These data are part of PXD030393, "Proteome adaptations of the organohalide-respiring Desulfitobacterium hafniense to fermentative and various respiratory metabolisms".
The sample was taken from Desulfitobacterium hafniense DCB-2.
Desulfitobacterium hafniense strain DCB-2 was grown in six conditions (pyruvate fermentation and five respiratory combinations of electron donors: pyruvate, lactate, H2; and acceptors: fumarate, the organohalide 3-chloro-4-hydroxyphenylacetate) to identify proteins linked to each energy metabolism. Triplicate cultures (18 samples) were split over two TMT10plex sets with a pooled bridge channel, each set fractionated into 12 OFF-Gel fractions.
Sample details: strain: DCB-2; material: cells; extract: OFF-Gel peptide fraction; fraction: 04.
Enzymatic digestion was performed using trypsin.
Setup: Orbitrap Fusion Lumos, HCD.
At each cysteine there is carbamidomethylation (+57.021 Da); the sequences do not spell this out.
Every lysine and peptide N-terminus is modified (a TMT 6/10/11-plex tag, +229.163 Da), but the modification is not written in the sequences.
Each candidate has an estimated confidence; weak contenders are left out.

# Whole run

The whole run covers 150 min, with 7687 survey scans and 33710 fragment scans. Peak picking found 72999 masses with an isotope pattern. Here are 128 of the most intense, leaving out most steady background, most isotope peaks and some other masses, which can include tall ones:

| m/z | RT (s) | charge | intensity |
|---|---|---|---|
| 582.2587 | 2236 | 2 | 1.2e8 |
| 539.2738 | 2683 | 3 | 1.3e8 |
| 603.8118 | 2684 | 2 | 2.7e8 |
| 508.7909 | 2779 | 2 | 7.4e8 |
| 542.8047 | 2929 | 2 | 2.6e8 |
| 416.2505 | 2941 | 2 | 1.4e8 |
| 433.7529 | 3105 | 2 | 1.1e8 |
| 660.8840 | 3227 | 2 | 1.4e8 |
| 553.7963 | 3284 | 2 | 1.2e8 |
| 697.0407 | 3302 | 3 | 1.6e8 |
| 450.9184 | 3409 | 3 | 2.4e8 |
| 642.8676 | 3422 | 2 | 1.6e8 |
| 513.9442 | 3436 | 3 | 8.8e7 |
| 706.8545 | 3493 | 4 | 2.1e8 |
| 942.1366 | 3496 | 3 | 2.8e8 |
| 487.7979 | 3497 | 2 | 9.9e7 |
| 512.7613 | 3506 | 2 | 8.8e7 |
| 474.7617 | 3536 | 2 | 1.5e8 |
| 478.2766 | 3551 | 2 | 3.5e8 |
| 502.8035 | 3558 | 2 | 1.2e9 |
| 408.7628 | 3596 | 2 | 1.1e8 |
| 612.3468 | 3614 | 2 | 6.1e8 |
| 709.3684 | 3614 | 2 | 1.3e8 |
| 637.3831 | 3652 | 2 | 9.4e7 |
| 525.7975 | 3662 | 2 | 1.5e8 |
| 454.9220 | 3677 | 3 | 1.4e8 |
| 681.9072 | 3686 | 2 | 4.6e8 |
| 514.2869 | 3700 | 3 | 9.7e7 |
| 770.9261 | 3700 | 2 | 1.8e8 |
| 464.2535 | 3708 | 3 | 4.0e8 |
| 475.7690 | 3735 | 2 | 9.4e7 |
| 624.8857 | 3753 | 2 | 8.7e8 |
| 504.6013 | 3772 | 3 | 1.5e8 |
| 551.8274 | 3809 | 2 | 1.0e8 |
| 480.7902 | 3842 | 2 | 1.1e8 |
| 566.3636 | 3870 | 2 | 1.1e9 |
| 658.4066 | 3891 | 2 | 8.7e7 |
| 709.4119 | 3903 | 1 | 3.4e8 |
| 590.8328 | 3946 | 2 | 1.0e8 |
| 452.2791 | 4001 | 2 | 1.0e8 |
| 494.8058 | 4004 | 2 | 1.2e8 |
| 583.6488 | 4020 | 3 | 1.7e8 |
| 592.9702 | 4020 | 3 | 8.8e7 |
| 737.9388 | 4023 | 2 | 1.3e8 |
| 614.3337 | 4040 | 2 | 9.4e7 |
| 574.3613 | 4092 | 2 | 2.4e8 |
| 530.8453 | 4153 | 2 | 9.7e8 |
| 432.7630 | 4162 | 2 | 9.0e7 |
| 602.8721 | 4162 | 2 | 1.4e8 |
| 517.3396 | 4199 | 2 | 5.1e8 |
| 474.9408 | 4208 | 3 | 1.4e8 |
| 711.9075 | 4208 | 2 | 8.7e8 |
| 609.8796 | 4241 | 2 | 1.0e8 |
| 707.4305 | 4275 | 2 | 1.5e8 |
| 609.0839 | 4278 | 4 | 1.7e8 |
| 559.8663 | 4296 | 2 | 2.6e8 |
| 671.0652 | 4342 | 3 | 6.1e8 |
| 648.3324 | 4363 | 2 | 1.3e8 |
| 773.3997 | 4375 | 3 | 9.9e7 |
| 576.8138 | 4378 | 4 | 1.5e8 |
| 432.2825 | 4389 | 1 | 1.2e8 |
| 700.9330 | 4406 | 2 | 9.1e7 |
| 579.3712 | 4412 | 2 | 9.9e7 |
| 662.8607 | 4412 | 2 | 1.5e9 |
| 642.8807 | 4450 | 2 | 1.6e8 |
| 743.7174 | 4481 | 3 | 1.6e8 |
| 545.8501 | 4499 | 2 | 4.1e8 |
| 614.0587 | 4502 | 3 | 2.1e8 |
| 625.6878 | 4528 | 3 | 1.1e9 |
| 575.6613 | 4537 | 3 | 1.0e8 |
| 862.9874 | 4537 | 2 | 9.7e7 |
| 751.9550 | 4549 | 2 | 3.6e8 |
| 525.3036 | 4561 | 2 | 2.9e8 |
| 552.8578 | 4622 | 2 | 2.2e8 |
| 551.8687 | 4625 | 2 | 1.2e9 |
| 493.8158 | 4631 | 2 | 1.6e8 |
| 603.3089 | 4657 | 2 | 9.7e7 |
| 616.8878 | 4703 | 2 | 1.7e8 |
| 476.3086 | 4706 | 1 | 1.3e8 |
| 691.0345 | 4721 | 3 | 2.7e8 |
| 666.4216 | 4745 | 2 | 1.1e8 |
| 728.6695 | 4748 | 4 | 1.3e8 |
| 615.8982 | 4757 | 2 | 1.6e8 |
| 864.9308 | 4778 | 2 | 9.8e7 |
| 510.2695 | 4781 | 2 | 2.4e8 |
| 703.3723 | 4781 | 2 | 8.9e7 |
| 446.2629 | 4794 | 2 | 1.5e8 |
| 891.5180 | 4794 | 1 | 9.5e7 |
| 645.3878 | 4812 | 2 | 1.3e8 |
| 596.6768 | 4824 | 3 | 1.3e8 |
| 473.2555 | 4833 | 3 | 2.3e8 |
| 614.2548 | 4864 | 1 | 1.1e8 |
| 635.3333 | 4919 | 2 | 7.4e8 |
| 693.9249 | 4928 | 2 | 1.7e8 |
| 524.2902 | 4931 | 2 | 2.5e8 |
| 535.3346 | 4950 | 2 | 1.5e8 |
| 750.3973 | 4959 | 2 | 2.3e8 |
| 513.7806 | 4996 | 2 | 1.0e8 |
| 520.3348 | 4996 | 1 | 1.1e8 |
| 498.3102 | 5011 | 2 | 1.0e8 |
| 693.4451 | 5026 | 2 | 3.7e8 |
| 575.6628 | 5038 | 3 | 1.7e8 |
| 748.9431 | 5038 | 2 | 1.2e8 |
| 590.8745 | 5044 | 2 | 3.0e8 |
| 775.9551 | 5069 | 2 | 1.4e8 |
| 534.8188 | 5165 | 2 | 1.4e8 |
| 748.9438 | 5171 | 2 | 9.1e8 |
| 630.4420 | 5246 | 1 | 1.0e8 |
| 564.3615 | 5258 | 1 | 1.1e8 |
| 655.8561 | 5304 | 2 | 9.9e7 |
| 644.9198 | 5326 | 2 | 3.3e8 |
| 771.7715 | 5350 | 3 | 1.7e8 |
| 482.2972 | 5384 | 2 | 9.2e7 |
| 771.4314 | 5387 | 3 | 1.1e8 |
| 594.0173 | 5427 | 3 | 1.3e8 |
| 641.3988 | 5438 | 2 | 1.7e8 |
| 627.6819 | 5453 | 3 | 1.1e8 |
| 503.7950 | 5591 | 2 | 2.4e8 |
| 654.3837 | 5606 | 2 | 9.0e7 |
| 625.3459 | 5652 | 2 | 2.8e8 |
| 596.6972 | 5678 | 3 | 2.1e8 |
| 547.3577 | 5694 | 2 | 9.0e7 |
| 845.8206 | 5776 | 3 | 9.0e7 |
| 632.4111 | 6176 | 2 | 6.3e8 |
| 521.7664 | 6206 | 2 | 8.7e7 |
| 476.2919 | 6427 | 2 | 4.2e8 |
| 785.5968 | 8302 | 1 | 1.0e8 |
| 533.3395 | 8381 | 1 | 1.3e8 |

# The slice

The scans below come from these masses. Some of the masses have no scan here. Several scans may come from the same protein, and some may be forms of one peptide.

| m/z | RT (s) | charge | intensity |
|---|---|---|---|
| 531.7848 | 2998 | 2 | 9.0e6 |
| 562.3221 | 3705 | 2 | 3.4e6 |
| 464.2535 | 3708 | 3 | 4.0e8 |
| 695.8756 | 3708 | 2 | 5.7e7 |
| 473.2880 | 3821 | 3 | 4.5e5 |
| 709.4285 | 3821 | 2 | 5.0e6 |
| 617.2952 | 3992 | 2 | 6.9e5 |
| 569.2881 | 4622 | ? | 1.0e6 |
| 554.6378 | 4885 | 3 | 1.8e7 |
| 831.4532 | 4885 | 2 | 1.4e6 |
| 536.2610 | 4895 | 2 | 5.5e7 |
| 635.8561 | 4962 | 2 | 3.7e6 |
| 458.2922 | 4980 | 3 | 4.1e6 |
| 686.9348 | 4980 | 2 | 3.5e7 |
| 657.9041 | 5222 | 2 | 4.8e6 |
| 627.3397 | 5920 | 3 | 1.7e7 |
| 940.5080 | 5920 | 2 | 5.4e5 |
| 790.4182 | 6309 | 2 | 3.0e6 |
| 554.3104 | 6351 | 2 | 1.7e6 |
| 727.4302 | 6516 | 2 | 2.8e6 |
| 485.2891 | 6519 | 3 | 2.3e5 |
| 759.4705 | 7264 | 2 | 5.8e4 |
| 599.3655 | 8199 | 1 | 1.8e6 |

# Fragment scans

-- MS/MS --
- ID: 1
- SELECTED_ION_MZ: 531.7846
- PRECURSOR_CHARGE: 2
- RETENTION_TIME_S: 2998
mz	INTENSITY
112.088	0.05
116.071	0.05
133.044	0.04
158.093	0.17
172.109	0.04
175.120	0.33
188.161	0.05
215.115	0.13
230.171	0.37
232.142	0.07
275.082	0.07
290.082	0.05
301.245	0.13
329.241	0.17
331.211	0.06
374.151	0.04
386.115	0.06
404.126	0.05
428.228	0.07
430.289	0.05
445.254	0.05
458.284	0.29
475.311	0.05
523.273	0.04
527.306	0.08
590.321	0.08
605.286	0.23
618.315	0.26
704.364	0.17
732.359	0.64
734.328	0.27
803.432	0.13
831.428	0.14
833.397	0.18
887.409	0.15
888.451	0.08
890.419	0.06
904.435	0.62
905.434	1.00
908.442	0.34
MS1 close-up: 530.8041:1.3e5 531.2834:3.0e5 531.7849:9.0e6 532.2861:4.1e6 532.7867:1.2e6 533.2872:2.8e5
Sequence: VECNVGR
Confidence: 99%
Fragment annotation: 112.088 immonium R-NH3; 133.044 immonium C(cam); 158.093 y1-NH3; 175.120 y1; 215.115 y2-NH3; 230.171 tag ion; 232.142 y2; 275.082 int. CN; 290.082 int. EC; 301.245 a1; 329.241 b1; 331.211 y3; 374.151 int. CNV; 386.115 int. ECN-H2O; 404.126 int. ECN; 428.228 y4-NH3; 430.289 a2; 445.254 y4; 458.284 b2; 523.273 parent-NH3++; 590.321 a3; 605.286 y5; 618.315 b3; 704.364 a4; 732.359 b4; 734.328 y6; 803.432 a5; 831.428 b5; 888.451 b6

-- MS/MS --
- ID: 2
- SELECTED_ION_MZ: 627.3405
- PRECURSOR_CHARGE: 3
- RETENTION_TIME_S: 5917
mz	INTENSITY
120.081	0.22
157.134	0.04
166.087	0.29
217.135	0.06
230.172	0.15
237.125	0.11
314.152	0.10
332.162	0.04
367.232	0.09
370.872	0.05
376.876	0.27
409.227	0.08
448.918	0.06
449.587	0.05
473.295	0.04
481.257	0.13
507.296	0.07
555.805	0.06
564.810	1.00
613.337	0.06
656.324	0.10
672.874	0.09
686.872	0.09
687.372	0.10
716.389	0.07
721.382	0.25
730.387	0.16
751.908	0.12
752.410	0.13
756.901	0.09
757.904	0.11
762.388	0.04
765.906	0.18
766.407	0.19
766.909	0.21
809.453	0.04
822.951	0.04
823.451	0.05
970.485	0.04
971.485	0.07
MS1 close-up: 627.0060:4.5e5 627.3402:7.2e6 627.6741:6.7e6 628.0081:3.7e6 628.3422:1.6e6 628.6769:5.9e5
Sequence: HSSDKDPFSALAF
Confidence: 99%
Fragment annotation: 120.081 immonium F; 166.087 y1; 230.172 tag ion; 237.125 y2; 314.152 int. PFS-H2O; 332.162 int. PFS; 367.232 b1; 473.295 int. DK; 507.296 b5++; 555.805 b6-H2O++; 564.810 b6++; 613.337 b7++; 656.324 b4; 686.872 b8++; 687.372 b8++ iso1; 721.382 b9-H2O++; 730.387 b9++; 752.410 y7; 756.901 b10-H2O++; 765.906 b10++; 766.407 b10++ iso1; 766.909 b10++ iso2

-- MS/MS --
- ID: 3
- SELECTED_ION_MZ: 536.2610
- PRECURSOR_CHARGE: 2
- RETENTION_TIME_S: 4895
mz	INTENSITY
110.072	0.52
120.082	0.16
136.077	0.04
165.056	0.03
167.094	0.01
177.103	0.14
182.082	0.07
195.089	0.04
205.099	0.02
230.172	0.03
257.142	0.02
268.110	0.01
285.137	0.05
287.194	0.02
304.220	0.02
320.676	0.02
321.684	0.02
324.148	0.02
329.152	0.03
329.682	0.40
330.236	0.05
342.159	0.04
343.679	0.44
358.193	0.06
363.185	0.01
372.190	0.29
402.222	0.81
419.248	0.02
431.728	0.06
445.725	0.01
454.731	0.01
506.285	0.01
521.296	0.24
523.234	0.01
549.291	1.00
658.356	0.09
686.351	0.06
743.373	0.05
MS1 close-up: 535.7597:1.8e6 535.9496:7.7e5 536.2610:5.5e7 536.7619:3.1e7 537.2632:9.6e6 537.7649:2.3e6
Sequence: GDFHGFY
Confidence: 98%
Fragment annotation: 110.072 immonium H; 120.082 immonium F; 136.077 immonium Y; 167.094 int. HG-CO; 177.103 int. GF-CO; 182.082 y1; 195.089 int. HG; 205.099 int. GF; 230.172 tag ion; 257.142 int. FH-CO; 285.137 int. FH; 287.194 b1; 329.152 y2; 342.159 int. FHG; 343.679 b4++; 363.185 b5-H2O++; 372.190 b5++; 402.222 b2; 445.725 b6++; 521.296 a3; 523.234 y4; 549.291 b3; 658.356 a4; 686.351 b4; 743.373 b5

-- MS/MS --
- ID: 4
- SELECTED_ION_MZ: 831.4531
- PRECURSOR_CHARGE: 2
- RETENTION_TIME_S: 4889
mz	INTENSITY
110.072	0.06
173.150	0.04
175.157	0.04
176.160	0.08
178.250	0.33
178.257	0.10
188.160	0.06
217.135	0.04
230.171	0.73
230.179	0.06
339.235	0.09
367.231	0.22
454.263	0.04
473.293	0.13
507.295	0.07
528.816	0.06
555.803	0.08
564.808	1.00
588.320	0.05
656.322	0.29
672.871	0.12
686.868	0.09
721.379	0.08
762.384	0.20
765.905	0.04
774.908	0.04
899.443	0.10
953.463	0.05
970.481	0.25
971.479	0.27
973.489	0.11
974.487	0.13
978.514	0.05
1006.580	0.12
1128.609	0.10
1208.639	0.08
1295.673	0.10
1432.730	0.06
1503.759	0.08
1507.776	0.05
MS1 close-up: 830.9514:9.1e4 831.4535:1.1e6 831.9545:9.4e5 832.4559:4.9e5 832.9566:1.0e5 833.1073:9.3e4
Against scan 2, the neutral mass is about 218.11 Da lighter. The peaks in common include scan 2's b1, b4, b5++, b6++, b8++ and b10++.
Sequence: HSSDKDPFSAL
Confidence: 99%
Fragment annotation: 110.072 immonium H; 230.171 tag ion; 339.235 a1; 367.231 b1; 454.263 b2; 473.293 int. DK; 507.295 b5++; 555.803 b6-H2O++; 564.808 b6++; 588.320 int. DKD; 656.322 b4; 686.868 b8++; 721.379 b9-H2O++; 765.905 b10++; 1006.580 y7; 1128.609 b6; 1208.639 y9; 1295.673 y10

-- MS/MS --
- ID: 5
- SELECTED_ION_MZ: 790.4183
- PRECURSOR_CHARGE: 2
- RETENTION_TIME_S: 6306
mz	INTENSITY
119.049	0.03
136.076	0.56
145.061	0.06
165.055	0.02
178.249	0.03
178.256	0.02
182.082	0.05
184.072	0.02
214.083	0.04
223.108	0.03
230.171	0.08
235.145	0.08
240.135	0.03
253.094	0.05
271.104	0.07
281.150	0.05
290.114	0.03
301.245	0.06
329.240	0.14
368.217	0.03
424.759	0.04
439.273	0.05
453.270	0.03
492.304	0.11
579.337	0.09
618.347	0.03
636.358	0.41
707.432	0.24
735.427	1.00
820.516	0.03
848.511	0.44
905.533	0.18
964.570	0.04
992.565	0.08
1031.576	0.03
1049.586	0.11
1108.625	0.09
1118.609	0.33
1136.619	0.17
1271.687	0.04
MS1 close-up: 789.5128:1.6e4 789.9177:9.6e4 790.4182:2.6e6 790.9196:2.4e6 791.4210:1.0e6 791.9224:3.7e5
Sequence: VYSGVLGSGSYVY
Confidence: 99%
Fragment annotation: 136.076 immonium Y; 145.061 int. SG; 182.082 y1; 230.171 tag ion; 281.150 y2; 301.245 a1; 329.240 b1; 492.304 b2; 579.337 b3; 618.347 b4-H2O; 636.358 b4; 707.432 a5; 735.427 b5; 820.516 a6; 848.511 b6; 905.533 b7; 964.570 a8; 992.565 b8; 1031.576 b9-H2O; 1049.586 b9; 1108.625 a10; 1118.609 b10-H2O; 1136.619 b10

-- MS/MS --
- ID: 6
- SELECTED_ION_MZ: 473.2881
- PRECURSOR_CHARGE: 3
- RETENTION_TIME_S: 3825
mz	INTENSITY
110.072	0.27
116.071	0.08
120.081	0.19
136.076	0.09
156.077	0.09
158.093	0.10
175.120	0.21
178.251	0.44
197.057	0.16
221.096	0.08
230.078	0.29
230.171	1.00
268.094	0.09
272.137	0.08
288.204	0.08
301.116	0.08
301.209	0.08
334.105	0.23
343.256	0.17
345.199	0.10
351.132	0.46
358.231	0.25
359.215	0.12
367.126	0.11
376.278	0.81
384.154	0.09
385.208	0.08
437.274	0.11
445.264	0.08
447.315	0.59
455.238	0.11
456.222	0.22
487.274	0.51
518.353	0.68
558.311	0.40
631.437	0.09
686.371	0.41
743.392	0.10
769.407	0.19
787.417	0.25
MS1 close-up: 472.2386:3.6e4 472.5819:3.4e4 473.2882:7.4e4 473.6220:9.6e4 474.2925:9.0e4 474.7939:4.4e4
Sequence: QEAQTLAAK
Confidence: 99%
Fragment annotation: 230.171 tag ion; 358.231 b1; 376.278 y1; 447.315 y2; 487.274 b2; 518.353 y3; 558.311 b3; 631.437 y4; 686.371 b4; 769.407 b5-H2O; 787.417 b5

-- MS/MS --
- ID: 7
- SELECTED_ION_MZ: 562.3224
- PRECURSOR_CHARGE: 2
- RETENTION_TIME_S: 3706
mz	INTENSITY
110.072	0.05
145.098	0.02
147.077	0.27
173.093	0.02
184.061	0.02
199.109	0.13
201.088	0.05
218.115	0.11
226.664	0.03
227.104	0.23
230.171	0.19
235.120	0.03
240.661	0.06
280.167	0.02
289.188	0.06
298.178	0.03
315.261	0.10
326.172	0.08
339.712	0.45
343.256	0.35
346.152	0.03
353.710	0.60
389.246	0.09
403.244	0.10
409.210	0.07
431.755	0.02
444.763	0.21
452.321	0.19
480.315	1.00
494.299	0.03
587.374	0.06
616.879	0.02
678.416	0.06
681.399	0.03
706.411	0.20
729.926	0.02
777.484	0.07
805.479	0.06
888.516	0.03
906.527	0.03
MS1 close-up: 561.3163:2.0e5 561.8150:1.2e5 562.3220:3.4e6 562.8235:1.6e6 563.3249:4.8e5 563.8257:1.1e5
Sequence: LHPEVTAQ
Confidence: 99%
Fragment annotation: 110.072 immonium H; 145.098 int. TA-CO; 147.077 y1; 173.093 int. TA; 199.109 int. PE-CO; 201.088 y2-NH3; 218.115 y2; 227.104 int. PE; 230.171 tag ion; 235.120 int. HP; 315.261 a1; 326.172 int. PEV; 343.256 b1; 353.710 b4++; 403.244 b5++; 444.763 b6-H2O++; 452.321 a2; 480.315 b2; 678.416 a4; 706.411 b4; 777.484 a5; 805.479 b5; 888.516 b6-H2O; 906.527 b6

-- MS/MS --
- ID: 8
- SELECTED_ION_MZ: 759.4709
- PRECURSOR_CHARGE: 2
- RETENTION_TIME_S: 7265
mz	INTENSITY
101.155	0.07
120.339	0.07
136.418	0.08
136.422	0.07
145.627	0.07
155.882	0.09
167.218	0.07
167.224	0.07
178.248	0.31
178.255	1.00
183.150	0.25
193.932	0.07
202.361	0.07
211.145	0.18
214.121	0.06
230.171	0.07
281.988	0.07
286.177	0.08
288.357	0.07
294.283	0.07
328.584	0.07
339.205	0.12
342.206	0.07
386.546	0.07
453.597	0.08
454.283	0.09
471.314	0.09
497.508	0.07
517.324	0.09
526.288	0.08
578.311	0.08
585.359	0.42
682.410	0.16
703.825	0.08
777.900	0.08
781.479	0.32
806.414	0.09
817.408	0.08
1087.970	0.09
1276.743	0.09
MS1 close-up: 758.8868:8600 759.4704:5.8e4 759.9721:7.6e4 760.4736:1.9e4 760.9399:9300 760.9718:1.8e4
Sequence: LGANPVPIQIPIG
Confidence: 70%
Close rivals: other (prob. 30%)
Fragment annotation: 230.171 tag ion; 286.177 y3; 339.205 int. PIQ; 471.314 b3; 585.359 b4; 682.410 b5; 781.479 b6

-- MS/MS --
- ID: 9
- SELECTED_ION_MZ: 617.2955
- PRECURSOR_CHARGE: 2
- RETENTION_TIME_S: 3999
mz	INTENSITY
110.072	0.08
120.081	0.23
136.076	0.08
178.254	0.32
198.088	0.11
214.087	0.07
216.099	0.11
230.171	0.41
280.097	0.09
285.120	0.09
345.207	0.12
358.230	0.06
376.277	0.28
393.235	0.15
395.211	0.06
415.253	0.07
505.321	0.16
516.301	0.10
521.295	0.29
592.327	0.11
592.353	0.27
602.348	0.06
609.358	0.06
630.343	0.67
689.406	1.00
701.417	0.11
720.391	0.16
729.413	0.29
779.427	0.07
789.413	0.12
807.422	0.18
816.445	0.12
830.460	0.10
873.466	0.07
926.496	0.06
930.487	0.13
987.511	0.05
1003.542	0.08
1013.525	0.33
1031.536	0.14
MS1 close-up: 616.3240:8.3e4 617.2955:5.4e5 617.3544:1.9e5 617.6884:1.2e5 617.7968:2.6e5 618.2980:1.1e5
Sequence: YQAQSFM[+15.9949]N
Confidence: 99%
Fragment annotation: 120.081 immonium F; 136.076 immonium Y; 216.099 y2-CH4SO; 230.171 tag ion; 280.097 y2; 393.235 b1; 521.295 b2; 592.327 b3; 720.391 b4; 779.427 a5; 789.413 b5-H2O; 807.422 b5

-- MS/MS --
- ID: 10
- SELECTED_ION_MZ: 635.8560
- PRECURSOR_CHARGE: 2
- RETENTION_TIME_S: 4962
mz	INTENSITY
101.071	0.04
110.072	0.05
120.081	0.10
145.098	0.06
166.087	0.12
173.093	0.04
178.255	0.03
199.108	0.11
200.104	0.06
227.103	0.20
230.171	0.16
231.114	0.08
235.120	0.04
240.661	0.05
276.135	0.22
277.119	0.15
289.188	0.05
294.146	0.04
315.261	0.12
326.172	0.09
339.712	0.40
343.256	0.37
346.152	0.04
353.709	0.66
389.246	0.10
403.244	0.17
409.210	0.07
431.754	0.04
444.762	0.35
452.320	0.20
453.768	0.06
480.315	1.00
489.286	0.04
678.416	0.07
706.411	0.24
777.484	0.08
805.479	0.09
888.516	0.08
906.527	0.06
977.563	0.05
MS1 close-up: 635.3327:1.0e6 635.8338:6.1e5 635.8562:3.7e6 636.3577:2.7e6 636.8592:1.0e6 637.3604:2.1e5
Compared with scan 7, the neutral mass is about 147.07 Da heavier. Shared peaks include that scan's b1, b2, b4, b4++, b5, b5++ and b6. Shifted by that mass: that scan's y1 to 294.146 (y2 here).
Sequence: LHPEVTAQF
Confidence: 99%
Fragment annotation: 101.071 immonium Q; 110.072 immonium H; 120.081 immonium F; 145.098 int. TA-CO; 166.087 y1; 173.093 int. TA; 199.108 int. PE-CO; 200.104 int. AQ; 227.103 int. PE; 230.171 tag ion; 235.120 int. HP; 276.135 y2-H2O; 277.119 y2-NH3; 294.146 y2; 315.261 a1; 326.172 int. PEV; 343.256 b1; 353.709 b4++; 403.244 b5++; 444.762 b6-H2O++; 452.320 a2; 453.768 b6++; 480.315 b2; 489.286 b7++; 678.416 a4; 706.411 b4; 777.484 a5; 805.479 b5; 888.516 b6-H2O; 906.527 b6; 977.563 b7

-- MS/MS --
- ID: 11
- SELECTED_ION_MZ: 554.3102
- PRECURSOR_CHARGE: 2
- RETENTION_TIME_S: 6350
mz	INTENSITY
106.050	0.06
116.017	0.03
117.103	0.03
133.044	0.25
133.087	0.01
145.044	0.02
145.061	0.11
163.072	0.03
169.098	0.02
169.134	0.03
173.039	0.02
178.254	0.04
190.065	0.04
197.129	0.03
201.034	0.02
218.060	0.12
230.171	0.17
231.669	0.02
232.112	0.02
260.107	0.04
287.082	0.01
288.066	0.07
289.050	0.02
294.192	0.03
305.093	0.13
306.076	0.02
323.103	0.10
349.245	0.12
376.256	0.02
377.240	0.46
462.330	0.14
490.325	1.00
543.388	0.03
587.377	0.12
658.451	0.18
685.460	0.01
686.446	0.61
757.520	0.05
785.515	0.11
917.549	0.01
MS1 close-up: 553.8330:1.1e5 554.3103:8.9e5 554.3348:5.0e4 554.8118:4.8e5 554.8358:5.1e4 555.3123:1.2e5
Sequence: FIPVVCGS
Confidence: 99%
Fragment annotation: 106.050 y1; 133.044 immonium C(cam); 145.061 y2-H2O; 163.072 y2; 169.134 int. PV-CO; 190.065 int. CG-CO; 197.129 int. PV; 218.060 int. CG; 230.171 tag ion; 232.112 int. VC-CO; 260.107 int. VC; 305.093 y3-H2O; 323.103 y3; 349.245 a1; 377.240 b1; 462.330 a2; 490.325 b2; 587.377 b3; 658.451 a4; 686.446 b4; 757.520 a5; 785.515 b5

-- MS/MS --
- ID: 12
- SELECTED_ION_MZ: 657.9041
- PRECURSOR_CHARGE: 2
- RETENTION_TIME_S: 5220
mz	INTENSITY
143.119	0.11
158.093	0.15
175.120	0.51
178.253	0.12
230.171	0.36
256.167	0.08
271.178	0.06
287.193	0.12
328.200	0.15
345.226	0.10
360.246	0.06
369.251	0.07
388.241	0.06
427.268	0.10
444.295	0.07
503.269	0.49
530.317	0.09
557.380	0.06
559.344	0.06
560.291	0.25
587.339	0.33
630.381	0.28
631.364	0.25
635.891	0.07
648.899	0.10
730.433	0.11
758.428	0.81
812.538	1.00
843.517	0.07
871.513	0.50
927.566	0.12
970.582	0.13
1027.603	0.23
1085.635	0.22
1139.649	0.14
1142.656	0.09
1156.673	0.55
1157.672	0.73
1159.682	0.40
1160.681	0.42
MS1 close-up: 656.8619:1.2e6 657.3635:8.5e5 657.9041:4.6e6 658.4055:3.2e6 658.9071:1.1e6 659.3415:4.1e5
Sequence: GTDGVVLVGIR
Confidence: 99%
Fragment annotation: 158.093 y1-NH3; 175.120 y1; 230.171 tag ion; 256.167 int. GVV; 271.178 y2-NH3; 287.193 b1; 328.200 y3-NH3; 345.226 y3; 360.246 a2; 369.251 int. GVVL; 388.241 b2; 427.268 y4-NH3; 444.295 y4; 503.269 b3; 557.380 y5; 560.291 b4; 648.899 parent-H2O++; 730.433 a6; 758.428 b6; 812.538 y8; 843.517 a7; 871.513 b7; 927.566 y9; 970.582 b8; 1027.603 b9

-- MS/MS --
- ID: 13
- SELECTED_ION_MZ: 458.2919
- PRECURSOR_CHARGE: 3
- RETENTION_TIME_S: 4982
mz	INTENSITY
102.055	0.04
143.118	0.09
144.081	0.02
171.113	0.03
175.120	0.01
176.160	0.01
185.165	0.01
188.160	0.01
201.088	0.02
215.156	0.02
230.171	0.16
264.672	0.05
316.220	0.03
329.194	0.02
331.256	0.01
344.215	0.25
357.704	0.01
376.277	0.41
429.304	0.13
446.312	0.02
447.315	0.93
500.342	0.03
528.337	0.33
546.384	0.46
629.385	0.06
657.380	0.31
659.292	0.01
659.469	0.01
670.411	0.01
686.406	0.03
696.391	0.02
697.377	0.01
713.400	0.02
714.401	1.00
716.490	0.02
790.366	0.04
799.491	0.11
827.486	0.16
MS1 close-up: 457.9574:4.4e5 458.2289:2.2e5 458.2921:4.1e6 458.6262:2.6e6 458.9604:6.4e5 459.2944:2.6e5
Sequence: NIAEGIVAK
Confidence: 99%
Fragment annotation: 102.055 immonium E; 143.118 int. GI-CO; 171.113 int. GI; 201.088 int. AE; 230.171 tag ion; 316.220 a1; 344.215 b1; 376.277 y1; 429.304 a2; 447.315 y2; 500.342 a3; 528.337 b3; 546.384 y3; 629.385 a4; 657.380 b4; 659.469 y4; 686.406 a5; 696.391 b5-H2O; 697.377 b5-NH3; 714.401 b5; 716.490 y5; 799.491 a6; 827.486 b6

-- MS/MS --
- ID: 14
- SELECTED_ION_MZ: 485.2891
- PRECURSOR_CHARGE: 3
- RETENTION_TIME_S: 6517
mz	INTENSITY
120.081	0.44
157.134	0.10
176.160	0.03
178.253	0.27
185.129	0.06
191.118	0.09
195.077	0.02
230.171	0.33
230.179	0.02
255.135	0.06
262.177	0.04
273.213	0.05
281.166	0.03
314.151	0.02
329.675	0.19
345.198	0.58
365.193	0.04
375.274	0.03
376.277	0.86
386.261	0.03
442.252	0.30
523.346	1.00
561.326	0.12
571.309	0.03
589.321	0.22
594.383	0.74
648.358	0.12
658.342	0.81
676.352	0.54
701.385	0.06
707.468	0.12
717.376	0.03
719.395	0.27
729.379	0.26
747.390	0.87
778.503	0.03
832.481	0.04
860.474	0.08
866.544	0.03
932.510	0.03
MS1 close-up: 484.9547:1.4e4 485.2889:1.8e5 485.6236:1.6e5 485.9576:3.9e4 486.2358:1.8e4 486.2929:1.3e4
Sequence: DPFSALAFK
Confidence: 99%
Fragment annotation: 120.081 immonium F; 157.134 int. AL-CO; 185.129 int. AL; 230.171 tag ion; 262.177 y2++; 345.198 b1; 376.277 y1; 442.252 b2; 523.346 y2; 561.326 a3; 571.309 b3-H2O; 589.321 b3; 594.383 y3; 648.358 a4; 658.342 b4-H2O; 676.352 b4; 707.468 y4; 719.395 a5; 729.379 b5-H2O; 747.390 b5; 778.503 y5; 832.481 a6; 860.474 b6

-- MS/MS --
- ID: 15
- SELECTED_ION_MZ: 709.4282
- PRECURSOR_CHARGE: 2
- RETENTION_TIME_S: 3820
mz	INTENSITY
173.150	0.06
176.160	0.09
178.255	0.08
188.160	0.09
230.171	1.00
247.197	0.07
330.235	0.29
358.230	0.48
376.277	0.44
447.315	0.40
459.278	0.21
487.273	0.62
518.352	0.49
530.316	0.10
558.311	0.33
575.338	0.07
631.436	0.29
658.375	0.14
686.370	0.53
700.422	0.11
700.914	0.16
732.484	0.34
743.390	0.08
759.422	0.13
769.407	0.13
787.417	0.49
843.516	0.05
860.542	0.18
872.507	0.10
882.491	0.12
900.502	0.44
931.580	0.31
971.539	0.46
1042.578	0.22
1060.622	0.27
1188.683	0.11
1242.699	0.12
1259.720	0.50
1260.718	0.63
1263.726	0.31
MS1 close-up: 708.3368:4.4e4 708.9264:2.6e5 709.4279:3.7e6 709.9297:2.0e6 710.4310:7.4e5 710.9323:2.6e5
The same neutral mass as scan 6, at another charge and at about the same time. Recurring here: that scan's b2, b3, b4, b5, y1, y2, y3 and y4.
Sequence: QEAQTLAAK
Confidence: 99%
Fragment annotation: 230.171 tag ion; 330.235 a1; 358.230 b1; 376.277 y1; 447.315 y2; 459.278 a2; 487.273 b2; 518.352 y3; 530.316 a3; 558.311 b3; 631.436 y4; 658.375 a4; 686.370 b4; 700.422 parent-H2O++; 700.914 parent-NH3++; 732.484 y5; 759.422 a5; 769.407 b5-H2O; 787.417 b5; 843.516 y6-NH3; 860.542 y6; 872.507 a6; 882.491 b6-H2O; 900.502 b6; 931.580 y7; 971.539 b7; 1042.578 b8; 1060.622 y8

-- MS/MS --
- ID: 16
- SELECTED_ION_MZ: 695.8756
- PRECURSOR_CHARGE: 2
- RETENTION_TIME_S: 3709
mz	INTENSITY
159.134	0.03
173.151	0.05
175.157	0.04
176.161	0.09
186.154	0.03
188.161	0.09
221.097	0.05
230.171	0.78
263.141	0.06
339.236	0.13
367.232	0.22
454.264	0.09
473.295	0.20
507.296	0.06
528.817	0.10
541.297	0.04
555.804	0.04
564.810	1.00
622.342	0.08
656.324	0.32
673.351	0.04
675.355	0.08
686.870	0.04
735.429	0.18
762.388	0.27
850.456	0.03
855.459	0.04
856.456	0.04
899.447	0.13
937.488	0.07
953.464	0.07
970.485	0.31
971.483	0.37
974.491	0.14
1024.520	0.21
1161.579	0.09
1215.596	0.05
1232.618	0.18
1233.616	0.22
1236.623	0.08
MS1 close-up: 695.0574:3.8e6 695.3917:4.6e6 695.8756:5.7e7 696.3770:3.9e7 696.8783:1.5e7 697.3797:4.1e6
Compared with scan 4, the neutral mass is about 271.15 Da lighter. Recurring here: that scan's b1, b2, b4, b5++ and b6++. Moved by the same mass: scan 4's y7 to 735.429 (y4 here), y9 to 937.488 (y6 here), y10 to 1024.520 (y7 here).
Sequence: HSSDKDPF
Confidence: 99%
Fragment annotation: 230.171 tag ion; 263.141 y2; 339.236 a1; 367.232 b1; 454.264 b2; 473.295 int. DK; 507.296 b5++; 541.297 b3; 555.804 b6-H2O++; 564.810 b6++; 656.324 b4; 675.355 int. SDKD; 686.870 parent-H2O++; 735.429 y4; 850.456 y5; 937.488 y6; 1024.520 y7

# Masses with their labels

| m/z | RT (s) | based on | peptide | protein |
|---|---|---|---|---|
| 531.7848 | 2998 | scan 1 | VECNVGR | fusA |
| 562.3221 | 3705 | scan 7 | LHPEVTAQ | rplI |
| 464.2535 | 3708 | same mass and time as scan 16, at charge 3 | HSSDKDPF | fusA |
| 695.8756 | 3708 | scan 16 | HSSDKDPF | fusA |
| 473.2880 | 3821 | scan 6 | QEAQTLAAK | rplI |
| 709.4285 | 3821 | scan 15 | QEAQTLAAK | rplI |
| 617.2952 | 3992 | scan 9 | YQAQSFM[+15.9949]N | Transcriptional regulator, MarR family (B8G0X2) |
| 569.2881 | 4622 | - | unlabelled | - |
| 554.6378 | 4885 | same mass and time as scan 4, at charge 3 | HSSDKDPFSAL | fusA |
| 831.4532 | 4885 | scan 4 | HSSDKDPFSAL | fusA |
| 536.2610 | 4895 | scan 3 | GDFHGFY | Transcriptional regulator, MarR family (B8G0X2) |
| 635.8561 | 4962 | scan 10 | LHPEVTAQF | rplI |
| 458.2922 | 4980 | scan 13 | NIAEGIVAK | fusA |
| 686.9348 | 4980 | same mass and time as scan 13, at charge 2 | NIAEGIVAK | fusA |
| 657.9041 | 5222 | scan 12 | GTDGVVLVGIR | pyrR |
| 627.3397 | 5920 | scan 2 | HSSDKDPFSALAF | fusA |
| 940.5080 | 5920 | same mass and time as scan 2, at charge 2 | HSSDKDPFSALAF | fusA |
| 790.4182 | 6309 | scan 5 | VYSGVLGSGSYVY | fusA |
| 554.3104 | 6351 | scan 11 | FIPVVCGS | fusA |
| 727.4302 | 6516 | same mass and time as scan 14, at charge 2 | DPFSALAFK | fusA |
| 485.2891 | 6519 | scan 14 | DPFSALAFK | fusA |
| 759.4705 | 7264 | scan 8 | LGANPVPIQIPIG (uncertain) | fusA, if the peptide is right |
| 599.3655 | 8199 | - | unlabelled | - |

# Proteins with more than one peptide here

- Scans 1, 2, 4, 5, 11, 13, 14 and 16: 8 peptides of Elongation factor G (fusA, B8G1W3). These scans cover residues 253-260, 301-314, 329-341, 470-476 and 680-688 of its 692 residues. Scan 8 may belong here too.
- Scans 3 and 9: 2 peptides of Transcriptional regulator, MarR family (Dhaf_0324, B8G0X2). These scans cover residues 22-29 and 177-183 of its 203 residues.
- Scans 6, 7, 10 and 15: 3 peptides of Large ribosomal subunit protein bL9 (rplI, B8G0I9). These scans cover residues 63-71 and 133-141 of its 148 residues.